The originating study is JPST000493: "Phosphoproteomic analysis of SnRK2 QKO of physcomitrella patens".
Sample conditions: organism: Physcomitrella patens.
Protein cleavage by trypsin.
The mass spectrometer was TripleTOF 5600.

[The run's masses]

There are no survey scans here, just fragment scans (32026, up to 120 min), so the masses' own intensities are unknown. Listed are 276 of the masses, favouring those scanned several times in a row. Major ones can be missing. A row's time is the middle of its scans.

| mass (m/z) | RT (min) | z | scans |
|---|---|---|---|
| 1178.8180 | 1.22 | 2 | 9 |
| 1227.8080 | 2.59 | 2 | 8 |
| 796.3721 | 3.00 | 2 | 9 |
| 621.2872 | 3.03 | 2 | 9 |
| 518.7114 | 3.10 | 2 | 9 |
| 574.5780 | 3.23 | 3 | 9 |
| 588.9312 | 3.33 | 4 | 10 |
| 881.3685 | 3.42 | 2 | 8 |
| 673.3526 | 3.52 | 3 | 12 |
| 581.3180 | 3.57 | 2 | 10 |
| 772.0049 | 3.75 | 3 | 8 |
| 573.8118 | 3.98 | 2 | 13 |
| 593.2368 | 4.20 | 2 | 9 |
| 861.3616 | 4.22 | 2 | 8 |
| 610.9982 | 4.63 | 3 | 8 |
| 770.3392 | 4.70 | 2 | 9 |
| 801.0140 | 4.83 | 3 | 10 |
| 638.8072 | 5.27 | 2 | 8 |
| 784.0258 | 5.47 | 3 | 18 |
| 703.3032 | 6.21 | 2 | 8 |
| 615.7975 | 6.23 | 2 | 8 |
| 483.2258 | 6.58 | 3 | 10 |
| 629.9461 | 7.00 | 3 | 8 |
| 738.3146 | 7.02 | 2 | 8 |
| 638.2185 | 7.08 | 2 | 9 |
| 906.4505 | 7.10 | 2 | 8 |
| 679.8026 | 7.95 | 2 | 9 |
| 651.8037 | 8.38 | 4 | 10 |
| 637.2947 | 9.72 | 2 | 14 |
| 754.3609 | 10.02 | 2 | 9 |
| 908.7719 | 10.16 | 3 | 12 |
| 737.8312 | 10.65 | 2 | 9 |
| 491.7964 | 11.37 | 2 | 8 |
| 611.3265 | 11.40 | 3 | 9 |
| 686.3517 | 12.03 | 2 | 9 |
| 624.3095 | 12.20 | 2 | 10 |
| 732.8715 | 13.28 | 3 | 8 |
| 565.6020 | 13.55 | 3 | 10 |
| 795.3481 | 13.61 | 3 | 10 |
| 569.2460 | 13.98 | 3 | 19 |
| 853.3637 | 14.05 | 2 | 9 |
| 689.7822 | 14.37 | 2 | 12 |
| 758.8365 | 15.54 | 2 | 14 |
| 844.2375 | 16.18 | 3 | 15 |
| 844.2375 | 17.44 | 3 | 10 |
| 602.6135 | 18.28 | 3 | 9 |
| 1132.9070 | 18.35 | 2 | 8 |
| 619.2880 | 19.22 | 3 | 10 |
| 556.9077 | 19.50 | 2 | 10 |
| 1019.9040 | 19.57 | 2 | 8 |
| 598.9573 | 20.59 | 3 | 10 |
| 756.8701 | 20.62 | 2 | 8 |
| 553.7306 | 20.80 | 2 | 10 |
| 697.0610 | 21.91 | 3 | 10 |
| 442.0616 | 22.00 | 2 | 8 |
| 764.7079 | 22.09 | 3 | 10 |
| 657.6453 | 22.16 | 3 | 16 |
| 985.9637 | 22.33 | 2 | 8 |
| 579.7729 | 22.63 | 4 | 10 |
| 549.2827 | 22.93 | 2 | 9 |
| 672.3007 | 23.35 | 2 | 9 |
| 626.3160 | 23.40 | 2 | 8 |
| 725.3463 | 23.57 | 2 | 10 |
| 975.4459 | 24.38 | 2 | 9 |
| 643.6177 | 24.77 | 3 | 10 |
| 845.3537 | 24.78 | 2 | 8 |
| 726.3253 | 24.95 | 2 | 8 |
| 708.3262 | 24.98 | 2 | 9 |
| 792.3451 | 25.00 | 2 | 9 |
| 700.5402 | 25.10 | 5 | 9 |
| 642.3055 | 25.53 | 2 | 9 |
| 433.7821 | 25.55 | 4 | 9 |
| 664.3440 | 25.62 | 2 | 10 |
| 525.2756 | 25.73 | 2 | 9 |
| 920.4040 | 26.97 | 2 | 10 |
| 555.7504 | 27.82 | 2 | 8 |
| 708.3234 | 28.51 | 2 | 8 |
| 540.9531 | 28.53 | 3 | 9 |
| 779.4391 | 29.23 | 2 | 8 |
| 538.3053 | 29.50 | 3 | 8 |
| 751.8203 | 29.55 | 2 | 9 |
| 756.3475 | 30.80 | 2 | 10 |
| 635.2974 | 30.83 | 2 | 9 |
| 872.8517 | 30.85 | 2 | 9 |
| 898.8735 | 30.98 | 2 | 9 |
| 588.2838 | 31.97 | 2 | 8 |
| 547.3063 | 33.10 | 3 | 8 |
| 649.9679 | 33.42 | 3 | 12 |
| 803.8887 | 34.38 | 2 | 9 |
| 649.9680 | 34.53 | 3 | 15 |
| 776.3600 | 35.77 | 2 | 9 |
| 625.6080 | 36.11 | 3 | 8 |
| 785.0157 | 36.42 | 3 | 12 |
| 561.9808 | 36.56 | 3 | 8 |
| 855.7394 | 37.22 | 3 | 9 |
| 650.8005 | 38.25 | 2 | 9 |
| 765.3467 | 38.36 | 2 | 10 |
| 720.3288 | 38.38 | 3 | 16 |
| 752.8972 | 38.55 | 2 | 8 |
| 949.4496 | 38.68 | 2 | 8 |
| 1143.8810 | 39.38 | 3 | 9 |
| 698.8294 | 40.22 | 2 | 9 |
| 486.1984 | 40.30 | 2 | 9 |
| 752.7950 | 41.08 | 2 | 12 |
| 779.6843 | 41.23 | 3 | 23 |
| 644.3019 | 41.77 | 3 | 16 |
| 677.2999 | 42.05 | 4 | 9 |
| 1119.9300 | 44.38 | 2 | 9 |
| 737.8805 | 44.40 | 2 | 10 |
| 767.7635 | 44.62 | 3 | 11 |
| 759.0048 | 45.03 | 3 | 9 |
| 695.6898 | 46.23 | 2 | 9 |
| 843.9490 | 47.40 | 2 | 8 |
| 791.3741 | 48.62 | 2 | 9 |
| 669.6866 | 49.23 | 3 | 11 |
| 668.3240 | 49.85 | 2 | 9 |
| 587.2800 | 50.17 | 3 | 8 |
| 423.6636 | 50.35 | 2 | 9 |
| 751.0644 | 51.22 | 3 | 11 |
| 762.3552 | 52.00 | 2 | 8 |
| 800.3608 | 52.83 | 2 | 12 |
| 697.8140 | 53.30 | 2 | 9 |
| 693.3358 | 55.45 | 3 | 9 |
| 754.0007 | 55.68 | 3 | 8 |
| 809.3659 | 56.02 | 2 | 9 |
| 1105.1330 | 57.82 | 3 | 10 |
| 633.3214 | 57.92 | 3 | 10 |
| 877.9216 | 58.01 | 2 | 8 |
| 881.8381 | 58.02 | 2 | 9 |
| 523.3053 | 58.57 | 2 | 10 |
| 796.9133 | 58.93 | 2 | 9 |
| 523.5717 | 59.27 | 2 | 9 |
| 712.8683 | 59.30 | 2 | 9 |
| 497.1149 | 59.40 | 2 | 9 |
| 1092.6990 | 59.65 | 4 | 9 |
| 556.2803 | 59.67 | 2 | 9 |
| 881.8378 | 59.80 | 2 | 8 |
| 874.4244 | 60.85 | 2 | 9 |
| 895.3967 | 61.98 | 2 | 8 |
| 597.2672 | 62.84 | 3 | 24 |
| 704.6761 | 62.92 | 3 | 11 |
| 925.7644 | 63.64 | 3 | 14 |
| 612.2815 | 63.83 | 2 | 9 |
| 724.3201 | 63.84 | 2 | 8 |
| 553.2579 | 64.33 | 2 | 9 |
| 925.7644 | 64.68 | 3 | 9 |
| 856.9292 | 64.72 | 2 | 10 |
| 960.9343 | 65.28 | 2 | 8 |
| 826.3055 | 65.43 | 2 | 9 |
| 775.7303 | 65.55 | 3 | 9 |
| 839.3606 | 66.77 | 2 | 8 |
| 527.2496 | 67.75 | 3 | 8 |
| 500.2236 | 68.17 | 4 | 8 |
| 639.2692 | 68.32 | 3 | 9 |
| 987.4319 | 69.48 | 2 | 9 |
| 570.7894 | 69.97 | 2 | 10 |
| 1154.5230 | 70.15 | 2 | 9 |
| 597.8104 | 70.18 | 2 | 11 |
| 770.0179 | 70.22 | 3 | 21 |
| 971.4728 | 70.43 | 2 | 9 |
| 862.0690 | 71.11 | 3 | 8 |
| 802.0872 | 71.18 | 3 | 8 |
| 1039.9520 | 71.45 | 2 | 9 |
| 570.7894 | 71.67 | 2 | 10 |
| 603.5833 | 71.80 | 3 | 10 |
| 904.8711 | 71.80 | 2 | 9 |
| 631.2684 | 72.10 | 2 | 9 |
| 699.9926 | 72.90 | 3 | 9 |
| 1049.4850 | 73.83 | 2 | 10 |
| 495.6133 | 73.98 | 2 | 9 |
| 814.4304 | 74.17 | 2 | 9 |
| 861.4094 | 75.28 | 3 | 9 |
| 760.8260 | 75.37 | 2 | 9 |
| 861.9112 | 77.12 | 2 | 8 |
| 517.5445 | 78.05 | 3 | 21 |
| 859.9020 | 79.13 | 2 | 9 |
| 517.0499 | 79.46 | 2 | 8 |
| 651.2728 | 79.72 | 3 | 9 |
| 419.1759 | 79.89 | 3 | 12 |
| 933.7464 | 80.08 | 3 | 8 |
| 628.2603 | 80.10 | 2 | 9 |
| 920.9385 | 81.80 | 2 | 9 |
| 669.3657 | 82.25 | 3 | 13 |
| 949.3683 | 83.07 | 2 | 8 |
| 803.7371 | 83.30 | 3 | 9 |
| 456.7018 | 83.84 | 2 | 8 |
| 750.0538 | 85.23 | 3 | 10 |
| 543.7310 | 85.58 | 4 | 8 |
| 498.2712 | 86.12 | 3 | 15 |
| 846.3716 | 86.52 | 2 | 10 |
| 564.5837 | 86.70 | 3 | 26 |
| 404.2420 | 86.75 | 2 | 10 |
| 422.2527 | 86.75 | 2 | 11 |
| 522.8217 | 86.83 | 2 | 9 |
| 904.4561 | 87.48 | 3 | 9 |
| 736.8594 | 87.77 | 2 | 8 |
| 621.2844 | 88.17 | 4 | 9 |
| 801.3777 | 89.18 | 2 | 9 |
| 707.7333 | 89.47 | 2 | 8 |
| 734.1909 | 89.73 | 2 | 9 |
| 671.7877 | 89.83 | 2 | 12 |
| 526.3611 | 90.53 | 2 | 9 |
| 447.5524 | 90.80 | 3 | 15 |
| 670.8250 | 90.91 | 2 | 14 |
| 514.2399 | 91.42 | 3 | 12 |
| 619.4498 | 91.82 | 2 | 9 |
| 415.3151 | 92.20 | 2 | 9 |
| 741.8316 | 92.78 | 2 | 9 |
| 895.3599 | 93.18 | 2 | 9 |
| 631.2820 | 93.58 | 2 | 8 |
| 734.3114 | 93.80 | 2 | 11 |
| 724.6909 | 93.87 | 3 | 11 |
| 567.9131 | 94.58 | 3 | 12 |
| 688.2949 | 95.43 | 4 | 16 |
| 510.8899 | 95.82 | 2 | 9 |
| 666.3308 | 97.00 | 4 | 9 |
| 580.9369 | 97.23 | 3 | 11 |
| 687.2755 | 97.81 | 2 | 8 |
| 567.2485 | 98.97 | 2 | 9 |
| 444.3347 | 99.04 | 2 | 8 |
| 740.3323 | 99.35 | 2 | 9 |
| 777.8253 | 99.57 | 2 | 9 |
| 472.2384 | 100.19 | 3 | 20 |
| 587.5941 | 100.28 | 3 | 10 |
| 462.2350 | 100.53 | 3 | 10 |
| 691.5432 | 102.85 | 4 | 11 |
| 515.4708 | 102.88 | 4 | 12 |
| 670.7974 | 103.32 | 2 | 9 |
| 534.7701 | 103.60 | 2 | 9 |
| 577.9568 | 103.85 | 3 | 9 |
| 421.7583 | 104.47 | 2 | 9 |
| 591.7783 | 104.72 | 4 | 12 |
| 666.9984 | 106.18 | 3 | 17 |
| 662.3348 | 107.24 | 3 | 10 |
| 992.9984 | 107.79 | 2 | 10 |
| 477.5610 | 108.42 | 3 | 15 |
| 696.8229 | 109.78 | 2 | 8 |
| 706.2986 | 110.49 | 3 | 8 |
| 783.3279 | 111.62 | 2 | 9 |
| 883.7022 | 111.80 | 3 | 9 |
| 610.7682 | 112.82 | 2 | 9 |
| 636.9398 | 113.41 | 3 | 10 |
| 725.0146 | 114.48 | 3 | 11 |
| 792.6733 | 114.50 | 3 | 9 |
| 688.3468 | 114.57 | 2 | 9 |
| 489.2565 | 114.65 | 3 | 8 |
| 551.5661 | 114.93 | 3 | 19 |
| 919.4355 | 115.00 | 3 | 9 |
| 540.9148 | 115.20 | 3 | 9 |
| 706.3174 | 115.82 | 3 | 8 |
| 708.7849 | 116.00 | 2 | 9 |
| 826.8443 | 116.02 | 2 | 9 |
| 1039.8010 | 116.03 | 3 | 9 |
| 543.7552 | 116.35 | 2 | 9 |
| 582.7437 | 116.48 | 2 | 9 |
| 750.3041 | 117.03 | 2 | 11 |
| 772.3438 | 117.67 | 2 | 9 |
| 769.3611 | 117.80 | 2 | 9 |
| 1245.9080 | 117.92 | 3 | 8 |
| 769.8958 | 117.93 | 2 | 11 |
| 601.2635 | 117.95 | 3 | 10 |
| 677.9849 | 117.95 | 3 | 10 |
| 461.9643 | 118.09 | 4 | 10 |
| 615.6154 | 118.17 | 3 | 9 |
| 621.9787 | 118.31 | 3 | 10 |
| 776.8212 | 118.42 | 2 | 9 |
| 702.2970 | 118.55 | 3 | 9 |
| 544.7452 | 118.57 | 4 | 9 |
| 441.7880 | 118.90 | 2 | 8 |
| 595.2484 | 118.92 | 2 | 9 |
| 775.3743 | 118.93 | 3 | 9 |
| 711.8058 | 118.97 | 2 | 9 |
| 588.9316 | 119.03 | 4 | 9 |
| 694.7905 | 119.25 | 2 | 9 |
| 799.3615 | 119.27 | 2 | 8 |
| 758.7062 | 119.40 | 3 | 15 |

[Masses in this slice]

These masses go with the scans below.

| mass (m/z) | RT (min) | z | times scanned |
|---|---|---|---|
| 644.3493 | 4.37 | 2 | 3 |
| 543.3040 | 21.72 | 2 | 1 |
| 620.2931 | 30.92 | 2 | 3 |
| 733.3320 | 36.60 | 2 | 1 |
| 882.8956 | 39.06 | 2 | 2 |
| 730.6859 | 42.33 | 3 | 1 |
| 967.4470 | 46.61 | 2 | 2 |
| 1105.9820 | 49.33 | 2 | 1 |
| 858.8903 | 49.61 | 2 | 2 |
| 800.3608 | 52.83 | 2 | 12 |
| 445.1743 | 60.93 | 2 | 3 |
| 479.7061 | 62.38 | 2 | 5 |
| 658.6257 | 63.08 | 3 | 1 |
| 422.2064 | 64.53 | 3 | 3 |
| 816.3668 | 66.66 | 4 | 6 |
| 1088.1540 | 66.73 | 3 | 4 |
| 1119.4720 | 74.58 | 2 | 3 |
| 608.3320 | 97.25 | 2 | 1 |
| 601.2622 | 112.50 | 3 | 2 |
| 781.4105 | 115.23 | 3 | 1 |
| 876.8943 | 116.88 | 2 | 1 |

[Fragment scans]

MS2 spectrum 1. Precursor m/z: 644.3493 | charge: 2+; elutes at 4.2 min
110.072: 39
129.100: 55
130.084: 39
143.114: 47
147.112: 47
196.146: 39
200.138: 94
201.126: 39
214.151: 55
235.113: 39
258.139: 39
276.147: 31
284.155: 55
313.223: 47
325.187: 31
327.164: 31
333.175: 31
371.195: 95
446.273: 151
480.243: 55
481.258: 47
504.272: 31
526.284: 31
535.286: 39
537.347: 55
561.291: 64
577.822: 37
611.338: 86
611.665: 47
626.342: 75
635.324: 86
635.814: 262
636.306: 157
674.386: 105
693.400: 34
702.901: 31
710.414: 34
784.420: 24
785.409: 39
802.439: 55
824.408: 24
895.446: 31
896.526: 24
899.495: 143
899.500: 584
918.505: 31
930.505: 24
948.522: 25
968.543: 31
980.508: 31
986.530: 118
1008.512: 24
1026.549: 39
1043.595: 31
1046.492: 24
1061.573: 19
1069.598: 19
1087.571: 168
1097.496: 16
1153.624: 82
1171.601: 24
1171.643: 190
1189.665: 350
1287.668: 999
Matched peaks:
y4 446.273
y5 561.291
y6 674.386
y7 802.439
y8 899.495
y9 986.530
y10 1087.571
b2 201.126
y7-H2O 784.420
y7-NH3 785.409
y10-H2O++ 535.286
y11-NH3 1171.601
b3-H2O 284.155
b4-H2O 371.195
b8-H2O 824.408
Best candidate: VTTSPQLDSLAR, probability 99%

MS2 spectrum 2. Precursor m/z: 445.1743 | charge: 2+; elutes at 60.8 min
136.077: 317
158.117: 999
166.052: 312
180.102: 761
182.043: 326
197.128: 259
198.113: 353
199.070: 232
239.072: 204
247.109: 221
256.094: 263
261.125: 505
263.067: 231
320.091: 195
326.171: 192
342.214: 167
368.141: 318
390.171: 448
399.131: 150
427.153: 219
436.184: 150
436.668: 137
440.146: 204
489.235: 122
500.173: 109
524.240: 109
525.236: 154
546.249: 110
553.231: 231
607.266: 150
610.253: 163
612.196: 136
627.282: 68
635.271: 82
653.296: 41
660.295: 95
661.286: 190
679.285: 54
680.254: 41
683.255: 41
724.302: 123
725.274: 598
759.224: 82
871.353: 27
Matched peaks:
y4 500.173
b2 261.125
b3 390.171
b5 610.253
b2-CH4SO 197.128
b3-CH4SO 326.171
precursor-NH3++ 436.668
Imm-Y 136.077
Best candidate: LM[Oxidation]EGYTC[Carbamidomethyl], probability 90%

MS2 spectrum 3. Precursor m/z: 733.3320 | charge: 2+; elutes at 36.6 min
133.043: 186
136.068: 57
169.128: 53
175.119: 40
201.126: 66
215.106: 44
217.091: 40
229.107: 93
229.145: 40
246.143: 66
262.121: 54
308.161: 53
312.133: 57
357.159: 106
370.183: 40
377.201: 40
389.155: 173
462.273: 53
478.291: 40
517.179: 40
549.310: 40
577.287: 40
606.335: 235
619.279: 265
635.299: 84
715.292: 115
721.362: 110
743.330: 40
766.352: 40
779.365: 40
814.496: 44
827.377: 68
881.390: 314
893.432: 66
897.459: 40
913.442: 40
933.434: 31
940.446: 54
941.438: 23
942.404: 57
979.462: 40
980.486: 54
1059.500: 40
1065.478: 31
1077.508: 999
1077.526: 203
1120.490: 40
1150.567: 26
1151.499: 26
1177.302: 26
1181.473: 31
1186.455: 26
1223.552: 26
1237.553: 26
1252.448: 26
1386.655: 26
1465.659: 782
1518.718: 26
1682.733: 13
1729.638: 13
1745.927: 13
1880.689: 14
Matched peaks:
y1 175.119
y5 549.310
y6 606.335
y7 721.362
y8 881.390
y10 1077.508
y11 1237.553
y11++ 619.279
b3 389.155
y10-H2O 1059.500
a2 201.126
precursor 1465.659
internal C[Carbamidomethyl]PV 357.159
Imm-C(cam) 133.043
Best candidate: DLC[Carbamidomethyl]PVC[Carbamidomethyl]DGAGFVR, probability 99%

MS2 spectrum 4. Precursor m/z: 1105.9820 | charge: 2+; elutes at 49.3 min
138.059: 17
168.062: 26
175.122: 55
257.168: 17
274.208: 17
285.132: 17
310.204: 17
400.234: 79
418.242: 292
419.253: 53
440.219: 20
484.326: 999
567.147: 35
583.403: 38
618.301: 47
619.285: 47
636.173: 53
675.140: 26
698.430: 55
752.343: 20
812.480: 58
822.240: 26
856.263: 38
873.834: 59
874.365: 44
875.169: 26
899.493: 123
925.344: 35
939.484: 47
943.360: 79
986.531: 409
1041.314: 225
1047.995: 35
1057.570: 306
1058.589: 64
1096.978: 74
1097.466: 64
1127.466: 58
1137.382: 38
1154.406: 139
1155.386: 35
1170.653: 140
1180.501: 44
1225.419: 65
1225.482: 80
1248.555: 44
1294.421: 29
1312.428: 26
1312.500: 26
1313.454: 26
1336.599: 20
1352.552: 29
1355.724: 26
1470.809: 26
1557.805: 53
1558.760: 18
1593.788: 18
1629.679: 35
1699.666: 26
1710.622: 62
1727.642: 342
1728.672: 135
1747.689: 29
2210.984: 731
Matched peaks:
y1 175.122
y4 484.326
y5 583.403
y6 698.430
y8 899.493
y9 986.531
y10 1057.570
y11 1170.653
y13 1355.724
y15 1557.805
b5 567.147
b10 1041.314
b11 1154.406
b12 1225.419
b17 1727.642
b6-H2O 636.173
b11-NH3 1137.382
b12-H3PO4 1127.466
b17-H3PO4 1629.679
b17-NH3 1710.622
precursor-H2O++ 1096.978
precursor-NH3++ 1097.466
Best candidate: [Gln->pyro-Glu]-QSSNS[Phospho]SSDNALASSNDVPIVR, probability 45%; alternatively [Gln->pyro-Glu]-QSS[Phospho]NSSSDNALASSNDVPIVR, probability 30%; alternatively [Gln->pyro-Glu]-QS[Phospho]SNSSSDNALASSNDVPIVR, probability 20%

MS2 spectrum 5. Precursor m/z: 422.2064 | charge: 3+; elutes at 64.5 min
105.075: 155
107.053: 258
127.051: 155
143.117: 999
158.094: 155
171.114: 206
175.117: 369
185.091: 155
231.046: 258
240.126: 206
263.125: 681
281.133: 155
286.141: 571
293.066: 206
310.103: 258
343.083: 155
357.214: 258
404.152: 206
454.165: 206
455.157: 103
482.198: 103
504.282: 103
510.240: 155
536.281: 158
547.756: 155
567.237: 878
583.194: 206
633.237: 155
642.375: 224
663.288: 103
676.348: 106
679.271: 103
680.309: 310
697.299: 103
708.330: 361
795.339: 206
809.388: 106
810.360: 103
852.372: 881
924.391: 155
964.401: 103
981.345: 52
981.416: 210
Matched peaks:
y1 175.117
y2 583.194
y4 795.339
y5 924.391
y6 981.416
y7++ 547.756
b2 171.114
y1-NH3 158.094
y6-NH3 964.401
y6-H2O++ 482.198
a2 143.117
internal GEV 286.141
Best candidate: GLIGEVIC[Glutathione]R, probability 90%

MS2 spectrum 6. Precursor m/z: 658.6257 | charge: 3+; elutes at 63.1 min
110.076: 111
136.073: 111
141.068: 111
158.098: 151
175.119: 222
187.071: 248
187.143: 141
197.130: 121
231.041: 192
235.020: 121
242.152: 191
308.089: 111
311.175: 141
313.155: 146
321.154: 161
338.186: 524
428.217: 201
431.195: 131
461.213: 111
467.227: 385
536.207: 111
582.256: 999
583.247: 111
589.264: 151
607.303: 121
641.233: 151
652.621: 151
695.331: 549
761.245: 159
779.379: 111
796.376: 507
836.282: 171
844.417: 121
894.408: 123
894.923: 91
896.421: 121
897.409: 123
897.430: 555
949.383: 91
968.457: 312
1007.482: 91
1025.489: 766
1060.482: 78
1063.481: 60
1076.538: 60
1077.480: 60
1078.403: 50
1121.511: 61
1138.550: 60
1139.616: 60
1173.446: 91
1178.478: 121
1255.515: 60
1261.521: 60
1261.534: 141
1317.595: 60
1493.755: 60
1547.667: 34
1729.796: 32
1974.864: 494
Matched peaks:
y1 175.119
y2 338.186
y3 467.227
y4 582.256
y5 695.331
y6 796.376
y7 897.430
y8 968.457
y9 1025.489
y13++ 894.408
b2 187.071
b4 428.217
b5 836.282
b6 949.383
b9 1178.478
y2-NH3 321.154
y9-H2O 1007.482
b10-H2O 1261.521
precursor-H2O+++ 652.621
internal LQ 242.152
Imm-Y 136.073
Best candidate: GELQC[Glutathione]IGATTLDEYR, probability 65%; alternatively GELQC[Glutathione]IGATTIDEYR, probability 25%

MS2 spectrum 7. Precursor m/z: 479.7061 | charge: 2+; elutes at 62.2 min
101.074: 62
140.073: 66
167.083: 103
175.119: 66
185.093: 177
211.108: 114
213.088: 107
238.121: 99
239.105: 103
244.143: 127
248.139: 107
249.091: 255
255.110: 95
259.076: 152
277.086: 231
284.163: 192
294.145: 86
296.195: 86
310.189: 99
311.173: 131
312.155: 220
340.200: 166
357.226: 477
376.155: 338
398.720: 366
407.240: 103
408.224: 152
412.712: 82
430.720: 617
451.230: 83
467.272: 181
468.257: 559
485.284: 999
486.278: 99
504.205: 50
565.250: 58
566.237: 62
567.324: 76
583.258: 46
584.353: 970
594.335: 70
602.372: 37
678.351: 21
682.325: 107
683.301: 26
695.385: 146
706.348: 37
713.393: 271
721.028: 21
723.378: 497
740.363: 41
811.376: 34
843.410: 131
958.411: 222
Matched peaks:
y1 175.119
y4 583.258
y5 682.325
y6 811.376
b2 277.086
b3 376.155
b4 504.205
y2-H3PO4 244.143
y3-H3PO4 357.226
y4-H3PO4 485.284
y4-H2O 565.250
y4-NH3 566.237
y5-H3PO4 584.353
y6-H3PO4 713.393
b2-CH4SO 213.088
b2-H2O 259.076
b3-CH4SO 312.155
a2 249.091
precursor-H3PO4++ 430.720
precursor 958.411
Best candidate: M[Oxidation]EVQLS[Phospho]R, probability 99%

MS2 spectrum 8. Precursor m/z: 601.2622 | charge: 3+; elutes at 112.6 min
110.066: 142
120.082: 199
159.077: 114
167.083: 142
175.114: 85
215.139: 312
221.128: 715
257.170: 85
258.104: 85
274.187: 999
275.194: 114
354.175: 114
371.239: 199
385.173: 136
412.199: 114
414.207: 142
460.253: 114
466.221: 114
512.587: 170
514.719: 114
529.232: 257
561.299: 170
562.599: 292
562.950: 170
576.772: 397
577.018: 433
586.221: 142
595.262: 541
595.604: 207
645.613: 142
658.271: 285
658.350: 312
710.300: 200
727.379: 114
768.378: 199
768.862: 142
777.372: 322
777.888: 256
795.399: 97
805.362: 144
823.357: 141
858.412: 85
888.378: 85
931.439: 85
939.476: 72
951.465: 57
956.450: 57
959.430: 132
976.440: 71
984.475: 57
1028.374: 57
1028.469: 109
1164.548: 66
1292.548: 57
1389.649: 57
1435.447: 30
Matched peaks:
y2 274.187
y4 460.253
y5 561.299
y6 658.350
b3 258.104
b4 414.207
b5 529.232
b6 658.271
b7 805.362
y7-H3PO4 727.379
b8-H2O 888.378
b9-H2O 959.430
a2 159.077
precursor-H2O+++ 595.262
internal PTAD 385.173
Imm-F 120.082
Best candidate: DAARDEFTAS[Phospho]PTADVR, probability 80%; alternatively DAARDEFT[Phospho]ASPTADVR, probability 15%

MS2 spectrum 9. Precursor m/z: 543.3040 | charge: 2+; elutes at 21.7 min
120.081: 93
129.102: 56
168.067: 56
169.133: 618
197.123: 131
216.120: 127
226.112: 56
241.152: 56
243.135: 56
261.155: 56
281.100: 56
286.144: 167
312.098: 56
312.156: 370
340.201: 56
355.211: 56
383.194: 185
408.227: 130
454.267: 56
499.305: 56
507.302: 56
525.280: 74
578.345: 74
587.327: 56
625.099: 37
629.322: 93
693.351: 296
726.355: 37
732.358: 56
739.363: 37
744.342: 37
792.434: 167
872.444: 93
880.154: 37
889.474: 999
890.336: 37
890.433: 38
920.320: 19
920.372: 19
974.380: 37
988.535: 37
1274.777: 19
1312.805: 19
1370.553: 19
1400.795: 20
Matched peaks:
y2 261.155
y3 408.227
y4 507.302
y6 693.351
y7 792.434
y8 889.474
y9 988.535
y1-H2O 129.102
y8-NH3 872.444
a2 169.133
internal PVD 312.156
internal PVDA 383.194
Imm-F 120.081
Best candidate: PVPVDAVFNK, probability 99%

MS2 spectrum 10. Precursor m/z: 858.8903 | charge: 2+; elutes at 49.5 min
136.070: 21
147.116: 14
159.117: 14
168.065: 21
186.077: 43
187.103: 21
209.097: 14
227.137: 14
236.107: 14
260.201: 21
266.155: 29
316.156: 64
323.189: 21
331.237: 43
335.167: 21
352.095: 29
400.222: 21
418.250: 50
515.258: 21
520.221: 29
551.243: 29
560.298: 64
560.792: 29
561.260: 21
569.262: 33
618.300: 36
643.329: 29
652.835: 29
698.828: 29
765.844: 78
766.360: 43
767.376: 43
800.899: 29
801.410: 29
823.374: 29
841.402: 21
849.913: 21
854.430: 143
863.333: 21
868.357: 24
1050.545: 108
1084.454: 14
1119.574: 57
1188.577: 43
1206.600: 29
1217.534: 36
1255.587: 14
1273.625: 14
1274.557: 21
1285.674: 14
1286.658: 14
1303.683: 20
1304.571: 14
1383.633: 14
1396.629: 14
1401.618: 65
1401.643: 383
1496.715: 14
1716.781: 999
Matched peaks:
y2 260.201
y3 331.237
y8 854.430
y10 1050.545
y11 1217.534
y12 1304.571
y13 1401.618
y14++ 765.844
b3 316.156
y11-H3PO4 1119.574
y11-H3PO4++ 560.298
y12-H3PO4 1206.600
y13-H2O 1383.633
b6-H3PO4 569.262
precursor 1716.781
internal PSS[Phospho] 352.095
Best candidate: SVEPSS[Phospho]PVSSYADALK, probability 99%

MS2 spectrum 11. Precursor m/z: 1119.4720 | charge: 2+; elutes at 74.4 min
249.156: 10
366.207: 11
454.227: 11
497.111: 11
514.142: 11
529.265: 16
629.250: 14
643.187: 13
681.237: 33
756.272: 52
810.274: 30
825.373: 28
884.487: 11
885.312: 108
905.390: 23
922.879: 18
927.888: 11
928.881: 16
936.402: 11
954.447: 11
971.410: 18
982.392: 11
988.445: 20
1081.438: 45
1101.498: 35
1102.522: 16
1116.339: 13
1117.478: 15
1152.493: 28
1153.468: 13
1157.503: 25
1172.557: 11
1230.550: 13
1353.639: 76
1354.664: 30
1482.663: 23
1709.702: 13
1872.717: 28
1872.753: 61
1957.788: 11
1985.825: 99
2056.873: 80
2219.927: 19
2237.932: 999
Matched peaks: nothing assigned
Best candidate: unidentified

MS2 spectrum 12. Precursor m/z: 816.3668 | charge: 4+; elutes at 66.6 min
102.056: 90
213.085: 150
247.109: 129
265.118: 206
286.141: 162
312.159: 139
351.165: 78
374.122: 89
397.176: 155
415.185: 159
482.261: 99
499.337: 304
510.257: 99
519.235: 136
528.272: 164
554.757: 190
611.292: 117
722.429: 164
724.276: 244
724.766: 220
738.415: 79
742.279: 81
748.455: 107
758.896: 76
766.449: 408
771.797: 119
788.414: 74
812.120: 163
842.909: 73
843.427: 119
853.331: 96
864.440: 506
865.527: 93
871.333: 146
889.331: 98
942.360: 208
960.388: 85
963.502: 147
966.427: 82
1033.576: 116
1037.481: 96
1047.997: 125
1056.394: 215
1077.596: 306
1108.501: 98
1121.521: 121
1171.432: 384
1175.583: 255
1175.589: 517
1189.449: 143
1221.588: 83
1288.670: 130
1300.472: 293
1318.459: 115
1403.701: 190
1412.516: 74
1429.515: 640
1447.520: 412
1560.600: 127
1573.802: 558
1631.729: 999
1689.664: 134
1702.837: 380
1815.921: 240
Matched peaks:
y4 499.337
y7 864.440
y8 963.502
y8++ 482.261
y10 1175.583
y11 1288.670
y12 1403.701
y13++ 758.896
y14 1573.802
y15 1702.837
y16 1815.921
b7 889.331
b8 960.388
b10 1189.449
b11 1318.459
b12 1447.520
b12++ 724.276
b13 1560.600
b14 1689.664
y7-H3PO4 766.449
y8-H3PO4 865.527
y10-H3PO4 1077.596
y14-H3PO4++ 738.415
y15-H2O++ 842.909
y15-NH3++ 843.427
b6-H2O 742.279
b7-H2O 871.333
b8-H2O 942.360
b9-H2O 1056.394
b10-H2O 1171.432
b11-H2O 1300.472
b12-H2O 1429.515
b13-H2O++ 771.797
a1 102.056
a2 265.118
precursor-NH3++++ 812.120
precursor++ 1631.729
internal PD 213.085
internal GLD 286.141
internal PDV 312.159
internal DEE 374.122
internal EGLD 415.185
internal PDVPT 510.257
Best candidate: EYSQDHEANDEEIEGLDLPDVPTS[Phospho]PVRK, probability 90%; alternatively EYSQDHEANDEEIEGLDLPDVPT[Phospho]SPVRK, probability 10%

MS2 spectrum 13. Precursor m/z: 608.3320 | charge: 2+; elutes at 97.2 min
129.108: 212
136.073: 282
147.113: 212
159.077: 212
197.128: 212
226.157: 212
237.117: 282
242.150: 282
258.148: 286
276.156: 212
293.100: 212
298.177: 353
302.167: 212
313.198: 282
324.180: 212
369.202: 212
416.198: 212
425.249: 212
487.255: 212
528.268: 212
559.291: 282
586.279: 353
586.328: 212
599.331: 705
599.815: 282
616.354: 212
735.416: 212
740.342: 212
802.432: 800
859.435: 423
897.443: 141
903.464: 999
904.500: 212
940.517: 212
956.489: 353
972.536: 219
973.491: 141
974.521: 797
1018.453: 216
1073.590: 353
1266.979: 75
Matched peaks:
y1 147.113
y2 276.156
y7 802.432
y9 974.521
y10 1073.590
b3 242.150
b10 940.517
y2-H2O 258.148
precursor-H2O++ 599.331
precursor-NH3++ 599.815
internal TG 159.077
Best candidate: AAVATGEQVLEK, probability 99%

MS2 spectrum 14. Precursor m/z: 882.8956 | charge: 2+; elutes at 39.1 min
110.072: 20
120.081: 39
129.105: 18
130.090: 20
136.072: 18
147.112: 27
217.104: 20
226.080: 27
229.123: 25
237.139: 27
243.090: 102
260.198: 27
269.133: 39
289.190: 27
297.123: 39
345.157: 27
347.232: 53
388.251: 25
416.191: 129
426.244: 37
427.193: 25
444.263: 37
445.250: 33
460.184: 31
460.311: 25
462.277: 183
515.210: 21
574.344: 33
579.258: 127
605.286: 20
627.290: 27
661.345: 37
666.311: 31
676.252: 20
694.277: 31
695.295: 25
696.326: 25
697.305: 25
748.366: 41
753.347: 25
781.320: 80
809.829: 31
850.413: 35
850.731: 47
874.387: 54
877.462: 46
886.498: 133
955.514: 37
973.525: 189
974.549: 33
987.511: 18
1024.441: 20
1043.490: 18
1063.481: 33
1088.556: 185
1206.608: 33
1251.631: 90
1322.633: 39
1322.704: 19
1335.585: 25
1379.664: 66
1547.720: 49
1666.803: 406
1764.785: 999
Matched peaks:
y1 147.112
y2 260.198
y3 347.232
y4 460.311
y8 886.498
y9 973.525
y10 1088.556
y11 1251.631
y12 1322.633
y13 1379.664
y9-H2O 955.514
b4-H3PO4 345.157
b5-H3PO4 416.191
b6-H3PO4 579.258
b7-H3PO4 694.277
b8-H3PO4 781.320
precursor-NH3++ 874.387
precursor 1764.785
internal PSQN 427.193
Imm-F 120.081
Best candidate: FS[Phospho]AGAYDSPSQNISIK, probability 99%

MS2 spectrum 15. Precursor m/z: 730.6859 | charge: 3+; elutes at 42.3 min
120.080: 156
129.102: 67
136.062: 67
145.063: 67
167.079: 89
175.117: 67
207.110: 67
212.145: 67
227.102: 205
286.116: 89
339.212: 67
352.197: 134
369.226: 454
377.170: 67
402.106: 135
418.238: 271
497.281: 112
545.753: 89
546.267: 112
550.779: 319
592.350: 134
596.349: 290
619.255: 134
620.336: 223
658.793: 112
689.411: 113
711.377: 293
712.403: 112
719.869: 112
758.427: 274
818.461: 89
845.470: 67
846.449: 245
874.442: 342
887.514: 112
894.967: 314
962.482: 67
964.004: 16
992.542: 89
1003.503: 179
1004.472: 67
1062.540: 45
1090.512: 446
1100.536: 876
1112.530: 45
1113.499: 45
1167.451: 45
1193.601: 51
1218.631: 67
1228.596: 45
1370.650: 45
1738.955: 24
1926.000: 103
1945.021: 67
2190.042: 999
Matched peaks:
y1 175.117
y3 369.226
y4 497.281
y5 596.349
y6 711.377
y7 874.442
y8 1003.503
y9 1100.536
y9++ 550.779
y10 1228.596
y12++ 719.869
y14++ 846.449
y15++ 894.967
b3 402.106
b9 1090.512
b9++ 545.753
b11++ 658.793
y3-NH3 352.197
y17-H3PO4 1945.021
b9-H3PO4 992.542
b11-H3PO4 1218.631
a2 207.110
precursor 2190.042
internal PE 227.102
internal PPRPLQ 689.411
Imm-F 120.080
Best candidate: FSS[Phospho]PPRPLQPEYDVQPPR, probability 65%; alternatively FS[Phospho]SPPRPLQPEYDVQPPR, probability 30%

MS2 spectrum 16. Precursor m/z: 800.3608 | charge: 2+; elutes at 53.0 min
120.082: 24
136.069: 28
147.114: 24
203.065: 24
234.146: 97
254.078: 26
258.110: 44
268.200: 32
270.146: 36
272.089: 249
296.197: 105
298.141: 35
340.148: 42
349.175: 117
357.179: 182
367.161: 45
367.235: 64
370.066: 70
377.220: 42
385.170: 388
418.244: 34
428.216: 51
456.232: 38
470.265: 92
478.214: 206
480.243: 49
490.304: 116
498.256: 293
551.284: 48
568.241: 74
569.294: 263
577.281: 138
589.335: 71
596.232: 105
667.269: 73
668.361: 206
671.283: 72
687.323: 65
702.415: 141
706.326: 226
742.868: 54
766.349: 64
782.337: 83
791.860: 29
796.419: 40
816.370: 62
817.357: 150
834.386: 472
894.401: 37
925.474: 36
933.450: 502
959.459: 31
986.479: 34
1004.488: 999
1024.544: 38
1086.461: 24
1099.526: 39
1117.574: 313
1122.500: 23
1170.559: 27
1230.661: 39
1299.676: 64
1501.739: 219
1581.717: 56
Matched peaks:
y1 147.114
y2 234.146
y3 349.175
y4 478.214
y5 577.281
y6 706.326
y7 834.386
y8 933.450
y9 1004.488
y10 1117.574
y11 1230.661
b2 203.065
b3 370.066
b5 596.232
b6 667.269
b7 766.349
b8 894.401
b10 1122.500
y7-H2O 816.370
y7-NH3 817.357
y9-H2O 986.479
y12-H3PO4 1299.676
b3-H3PO4 272.089
b4-H3PO4 385.170
b5-H3PO4 498.256
b6-H3PO4 569.294
b7-H3PO4 668.361
b8-H3PO4 796.419
b9-H3PO4 925.474
b10-H3PO4 1024.544
a5 568.241
precursor-NH3++ 791.860
internal QE 258.110
internal VQE 357.179
internal AVQE 428.216
Best candidate: SDS[Phospho]LLAVQEVEDSK, probability 95%

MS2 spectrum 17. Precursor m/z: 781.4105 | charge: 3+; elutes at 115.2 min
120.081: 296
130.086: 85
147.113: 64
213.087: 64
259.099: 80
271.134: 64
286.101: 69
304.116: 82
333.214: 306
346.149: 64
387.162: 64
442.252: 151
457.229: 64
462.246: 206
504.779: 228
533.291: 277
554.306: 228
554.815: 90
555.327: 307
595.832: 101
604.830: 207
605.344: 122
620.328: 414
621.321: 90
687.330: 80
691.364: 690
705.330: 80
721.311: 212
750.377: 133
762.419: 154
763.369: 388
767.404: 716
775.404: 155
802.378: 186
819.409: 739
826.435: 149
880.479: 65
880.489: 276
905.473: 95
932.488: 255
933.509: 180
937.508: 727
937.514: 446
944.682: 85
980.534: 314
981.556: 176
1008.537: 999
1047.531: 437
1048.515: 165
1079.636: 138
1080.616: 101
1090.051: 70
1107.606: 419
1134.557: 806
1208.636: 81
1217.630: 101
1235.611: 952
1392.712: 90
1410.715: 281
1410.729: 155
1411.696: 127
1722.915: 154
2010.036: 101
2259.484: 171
Matched peaks:
y1 147.113
y3 333.214
y5 533.291
y6 620.328
y7 691.364
y8 819.409
y9 932.488
y10 1047.531
y11 1134.557
y12 1235.611
b5 555.327
b7 767.404
b8 880.489
b9 937.508
b10 1008.537
b10++ 504.779
b11 1107.606
b11++ 554.306
b12++ 604.830
b14 1410.729
b15++ 762.419
b16++ 826.435
b17 1722.915
b18++ 905.473
b20 2010.036
y1-NH3 130.086
y8-NH3 802.378
b7-NH3 750.377
b12-H2O++ 595.832
b14-H2O 1392.712
b22-NH3++ 1090.051
precursor-H2O+++ 775.404
internal PD 213.087
internal TSD-H2O 286.101
internal TSD 304.116
Best candidate: RGVELPDLGAVTSDIQASAESVK, probability 99%

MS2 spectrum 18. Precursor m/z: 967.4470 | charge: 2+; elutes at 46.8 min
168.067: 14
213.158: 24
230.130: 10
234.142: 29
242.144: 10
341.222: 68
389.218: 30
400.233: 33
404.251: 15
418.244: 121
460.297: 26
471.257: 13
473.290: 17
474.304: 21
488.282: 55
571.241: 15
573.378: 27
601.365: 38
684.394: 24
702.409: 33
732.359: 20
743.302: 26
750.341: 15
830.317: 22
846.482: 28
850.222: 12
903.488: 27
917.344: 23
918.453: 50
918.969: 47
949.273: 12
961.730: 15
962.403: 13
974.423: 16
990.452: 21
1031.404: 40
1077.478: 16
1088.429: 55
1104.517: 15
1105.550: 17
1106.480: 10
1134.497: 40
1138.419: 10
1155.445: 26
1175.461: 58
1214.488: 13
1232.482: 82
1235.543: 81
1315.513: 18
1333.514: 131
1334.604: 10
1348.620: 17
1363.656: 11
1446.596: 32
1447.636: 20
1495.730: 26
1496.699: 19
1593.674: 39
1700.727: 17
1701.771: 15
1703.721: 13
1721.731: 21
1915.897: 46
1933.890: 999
Matched peaks:
y2 234.142
y4 404.251
y5 571.241
y7 743.302
y8 830.317
y9 917.344
y11 1031.404
y12 1088.429
y13 1175.461
y14 1232.482
y15 1333.514
y16 1446.596
y17 1593.674
y18 1721.731
b2 213.158
b3 341.222
b4 488.282
b5 601.365
b6 702.409
b8 846.482
b9 903.488
b15 1363.656
b18 1700.727
y8-H3PO4 732.359
y12-H3PO4 990.452
y13-H3PO4 1077.478
y14-H3PO4 1134.497
y14-H2O 1214.488
y15-H3PO4 1235.543
y15-H2O 1315.513
y16-H3PO4 1348.620
y17-H3PO4 1495.730
y18-H2O 1703.721
b4-NH3 471.257
b6-H2O 684.394
precursor-H3PO4++ 918.453
precursor 1933.890
internal LQF 389.218
Best candidate: VLQFITGSGGGSSGDS[Phospho]GISK, probability 95%

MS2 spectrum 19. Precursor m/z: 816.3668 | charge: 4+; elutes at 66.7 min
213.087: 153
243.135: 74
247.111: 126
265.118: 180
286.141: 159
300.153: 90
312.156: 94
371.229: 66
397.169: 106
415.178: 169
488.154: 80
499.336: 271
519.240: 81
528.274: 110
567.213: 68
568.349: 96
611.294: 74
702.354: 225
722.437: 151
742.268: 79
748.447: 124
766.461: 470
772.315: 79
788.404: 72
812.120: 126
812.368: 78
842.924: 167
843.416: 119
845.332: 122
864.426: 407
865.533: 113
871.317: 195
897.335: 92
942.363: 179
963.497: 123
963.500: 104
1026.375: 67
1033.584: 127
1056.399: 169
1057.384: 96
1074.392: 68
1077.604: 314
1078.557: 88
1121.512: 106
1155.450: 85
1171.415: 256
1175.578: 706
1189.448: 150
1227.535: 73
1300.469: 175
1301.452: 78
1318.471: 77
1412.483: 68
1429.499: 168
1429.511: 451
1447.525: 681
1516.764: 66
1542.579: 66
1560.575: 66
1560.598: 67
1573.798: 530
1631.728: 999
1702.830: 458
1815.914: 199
The same precursor as scan 12 and at about the same time. Shared peaks include that scan's b13, y4, y7, y8, y10, y14, y15 and y16.
Matched peaks:
y4 499.336
y7 864.426
y8 963.500
y10 1175.578
y12++ 702.354
y13 1516.764
y14 1573.798
y15 1702.830
y16 1815.914
b9 1074.392
b10 1189.448
b11 1318.471
b12 1447.525
b13 1560.598
b14++ 845.332
y5-H3PO4 568.349
y7-H3PO4 766.461
y8-H3PO4 865.533
y10-H3PO4 1077.604
y15-H2O++ 842.924
y15-NH3++ 843.416
b6-H2O 742.268
b7-H2O 871.317
b8-H2O 942.363
b9-H2O 1056.399
b9-NH3 1057.384
b10-H2O 1171.415
b11-H2O 1300.469
b11-NH3 1301.452
b12-H2O 1429.511
b13-H2O 1542.579
a2 265.118
precursor-NH3++++ 812.120
precursor++ 1631.728
internal PD 213.087
internal EI 243.135
internal GLD 286.141
internal IEG 300.153
internal PDV 312.156
internal EGLD 415.178
precursor-NH3++++ isotope 812.368
Best candidate: EYSQDHEANDEEIEGLDLPDVPTS[Phospho]PVRK, probability 90%

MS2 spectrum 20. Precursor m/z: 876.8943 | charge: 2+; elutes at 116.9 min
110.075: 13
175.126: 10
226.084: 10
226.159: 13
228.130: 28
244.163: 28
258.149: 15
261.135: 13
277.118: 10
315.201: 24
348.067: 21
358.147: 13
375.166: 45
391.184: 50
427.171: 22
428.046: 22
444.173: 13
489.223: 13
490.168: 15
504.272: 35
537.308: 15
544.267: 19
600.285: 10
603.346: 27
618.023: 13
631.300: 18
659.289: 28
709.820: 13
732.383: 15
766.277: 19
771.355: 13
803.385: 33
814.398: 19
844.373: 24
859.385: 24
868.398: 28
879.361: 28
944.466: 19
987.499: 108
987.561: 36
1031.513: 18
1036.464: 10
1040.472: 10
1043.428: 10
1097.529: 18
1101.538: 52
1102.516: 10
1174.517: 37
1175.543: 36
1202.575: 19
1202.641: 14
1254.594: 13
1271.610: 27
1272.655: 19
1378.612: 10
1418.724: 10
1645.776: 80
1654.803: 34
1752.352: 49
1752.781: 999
Matched peaks:
y3 391.184
y4 504.272
y5 603.346
y6 732.383
y9 987.499
y10 1101.538
y11 1202.575
b2 228.130
b6 766.277
y2-H2O 258.149
precursor 1752.781
Best candidate: NLM[Dioxidation]C[Carbamidomethyl]TNPSAEVIDEK, probability 90%

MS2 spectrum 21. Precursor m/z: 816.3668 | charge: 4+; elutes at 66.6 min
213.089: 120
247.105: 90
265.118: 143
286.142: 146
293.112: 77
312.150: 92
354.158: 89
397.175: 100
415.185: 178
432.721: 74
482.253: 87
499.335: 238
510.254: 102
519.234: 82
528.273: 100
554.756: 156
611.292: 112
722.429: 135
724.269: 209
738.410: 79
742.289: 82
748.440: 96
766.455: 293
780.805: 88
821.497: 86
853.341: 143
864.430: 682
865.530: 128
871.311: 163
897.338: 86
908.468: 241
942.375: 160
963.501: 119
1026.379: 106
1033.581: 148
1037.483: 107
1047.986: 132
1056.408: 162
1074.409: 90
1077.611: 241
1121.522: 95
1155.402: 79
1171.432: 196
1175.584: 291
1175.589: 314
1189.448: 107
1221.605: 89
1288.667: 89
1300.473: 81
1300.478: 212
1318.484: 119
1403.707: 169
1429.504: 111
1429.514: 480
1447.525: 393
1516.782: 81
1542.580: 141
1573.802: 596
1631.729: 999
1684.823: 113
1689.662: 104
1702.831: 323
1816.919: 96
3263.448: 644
The same precursor as scan 12 and at about the same time. The peaks in common include that scan's y7, y8, y8++, y10, y11, y12, y14 and y15.
Matched peaks:
y4 499.335
y7 864.430
y7++ 432.721
y8 963.501
y8++ 482.253
y10 1175.584
y11 1288.667
y12 1403.707
y13 1516.782
y14 1573.802
y15 1702.831
y16++ 908.468
b2 293.112
b9 1074.409
b10 1189.448
b11 1318.484
b12 1447.525
b12++ 724.269
b13++ 780.805
b14 1689.662
y7-H3PO4 766.455
y8-H3PO4 865.530
y10-H3PO4 1077.611
y14-H3PO4++ 738.410
y15-H2O 1684.823
b6-H2O 742.289
b7-H2O 871.311
b8-H2O 942.375
b9-H2O 1056.408
b10-H2O 1171.432
b11-H2O 1300.473
b12-H2O 1429.514
b13-H2O 1542.580
a2 265.118
precursor++ 1631.729
internal PD 213.089
internal GLD 286.142
internal EGLD 415.185
internal PDVPT 510.254
Best candidate: EYSQDHEANDEEIEGLDLPDVPTS[Phospho]PVRK, probability 90%; alternatively EYSQDHEANDEEIEGLDLPDVPT[Phospho]SPVRK, probability 10%

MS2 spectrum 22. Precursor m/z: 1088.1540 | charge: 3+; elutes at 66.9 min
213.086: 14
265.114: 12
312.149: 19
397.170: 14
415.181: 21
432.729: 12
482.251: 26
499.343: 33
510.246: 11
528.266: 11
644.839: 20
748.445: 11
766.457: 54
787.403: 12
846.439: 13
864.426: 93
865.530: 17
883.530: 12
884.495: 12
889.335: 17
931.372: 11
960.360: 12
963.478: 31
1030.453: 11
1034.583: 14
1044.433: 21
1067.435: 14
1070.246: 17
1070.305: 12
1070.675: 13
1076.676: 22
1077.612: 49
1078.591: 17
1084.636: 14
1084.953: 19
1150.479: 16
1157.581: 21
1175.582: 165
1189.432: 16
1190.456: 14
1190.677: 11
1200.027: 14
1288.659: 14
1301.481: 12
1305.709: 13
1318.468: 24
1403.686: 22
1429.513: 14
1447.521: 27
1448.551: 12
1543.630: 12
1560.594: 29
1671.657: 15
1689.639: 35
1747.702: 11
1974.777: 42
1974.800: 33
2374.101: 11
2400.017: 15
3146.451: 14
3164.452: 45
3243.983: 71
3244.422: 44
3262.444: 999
Same neutral mass as scan 12, in a different charge state and at about the same time. The peaks in common include that scan's b13, b14, y4, y7, y8++, y10, y11 and y12.
Matched peaks:
y4 499.343
y7 864.426
y8++ 482.251
y10 1175.582
y11 1288.659
y11++ 644.839
y12 1403.686
y14++ 787.403
y21 2374.101
b7 889.335
b8 960.360
b10 1189.432
b11 1318.468
b12 1447.521
b13 1560.594
b14 1689.639
b17 1974.777
b18++ 1044.433
b20++ 1150.479
b21++ 1200.027
y7-H3PO4 766.457
y7-H2O 846.439
y8-H3PO4 865.530
y10-H3PO4 1077.612
y10-H2O 1157.581
y11-H3PO4 1190.677
y12-H3PO4 1305.709
b11-NH3 1301.481
b12-H2O 1429.513
b14-H2O 1671.657
a2 265.114
precursor 3262.444
internal EGLD 415.181
Best candidate: EYSQDHEANDEEIEGLDLPDVPTS[Phospho]PVRK, probability 80%; alternatively EYSQDHEANDEEIEGLDLPDVPT[Phospho]SPVRK, probability 10%

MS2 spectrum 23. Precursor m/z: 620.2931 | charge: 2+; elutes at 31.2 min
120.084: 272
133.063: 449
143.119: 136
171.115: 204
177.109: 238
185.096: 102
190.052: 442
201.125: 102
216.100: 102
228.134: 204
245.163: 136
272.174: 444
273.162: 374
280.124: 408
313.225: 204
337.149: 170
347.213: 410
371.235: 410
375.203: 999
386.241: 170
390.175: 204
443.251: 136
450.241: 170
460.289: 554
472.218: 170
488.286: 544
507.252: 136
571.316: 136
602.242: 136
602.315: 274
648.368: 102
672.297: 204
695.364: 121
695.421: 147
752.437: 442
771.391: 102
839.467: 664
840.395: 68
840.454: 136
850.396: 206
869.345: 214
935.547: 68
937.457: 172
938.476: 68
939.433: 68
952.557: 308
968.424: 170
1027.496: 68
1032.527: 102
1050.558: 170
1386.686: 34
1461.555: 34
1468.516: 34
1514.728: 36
Matched peaks:
y2 272.174
y3 371.235
y9 937.457
y10 1050.558
b1 190.052
b3 390.175
b8 869.345
b9 968.424
y7-H3PO4 695.421
y8-H3PO4 752.437
y9-H3PO4 839.467
y10-H3PO4 952.557
y10-H2O 1032.527
b7-H3PO4 672.297
b8-H3PO4 771.391
precursor-H3PO4++ 571.316
Best candidate: [Acetyl]-M[Oxidation]ISGGS[Phospho]VVVPR, probability 99%

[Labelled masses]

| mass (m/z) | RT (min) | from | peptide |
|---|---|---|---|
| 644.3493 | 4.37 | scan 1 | VTTSPQLDSLAR |
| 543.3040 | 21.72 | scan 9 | PVPVDAVFNK |
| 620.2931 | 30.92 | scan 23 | [Acetyl]-M[Oxidation]ISGGS[Phospho]VVVPR |
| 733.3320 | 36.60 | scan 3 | DLC[Carbamidomethyl]PVC[Carbamidomethyl]DGAGFVR |
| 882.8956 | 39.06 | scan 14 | FS[Phospho]AGAYDSPSQNISIK |
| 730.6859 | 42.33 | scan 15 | FSS[Phospho]PPRPLQPEYDVQPPR (site uncertain) |
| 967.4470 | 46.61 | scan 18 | VLQFITGSGGGSSGDS[Phospho]GISK |
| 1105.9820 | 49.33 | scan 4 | [Gln->pyro-Glu]-QSSNS[Phospho]SSDNALASSNDVPIVR (site uncertain) |
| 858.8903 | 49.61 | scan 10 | SVEPSS[Phospho]PVSSYADALK |
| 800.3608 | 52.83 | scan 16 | SDS[Phospho]LLAVQEVEDSK |
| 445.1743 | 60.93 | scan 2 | LM[Oxidation]EGYTC[Carbamidomethyl] |
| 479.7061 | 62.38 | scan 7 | M[Oxidation]EVQLS[Phospho]R |
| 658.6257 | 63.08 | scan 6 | GELQC[Glutathione]IGATTLDEYR (I or L uncertain) |
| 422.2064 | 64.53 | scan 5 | GLIGEVIC[Glutathione]R |
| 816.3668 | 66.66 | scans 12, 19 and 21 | EYSQDHEANDEEIEGLDLPDVPTS[Phospho]PVRK (site uncertain) |
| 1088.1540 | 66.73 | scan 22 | EYSQDHEANDEEIEGLDLPDVPTS[Phospho]PVRK (site uncertain) |
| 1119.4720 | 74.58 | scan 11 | not assigned |
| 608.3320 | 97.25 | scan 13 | AAVATGEQVLEK |
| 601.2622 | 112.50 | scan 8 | DAARDEFTAS[Phospho]PTADVR (site uncertain) |
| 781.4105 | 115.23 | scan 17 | RGVELPDLGAVTSDIQASAESVK |
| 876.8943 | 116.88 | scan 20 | NLM[Dioxidation]C[Carbamidomethyl]TNPSAEVIDEK |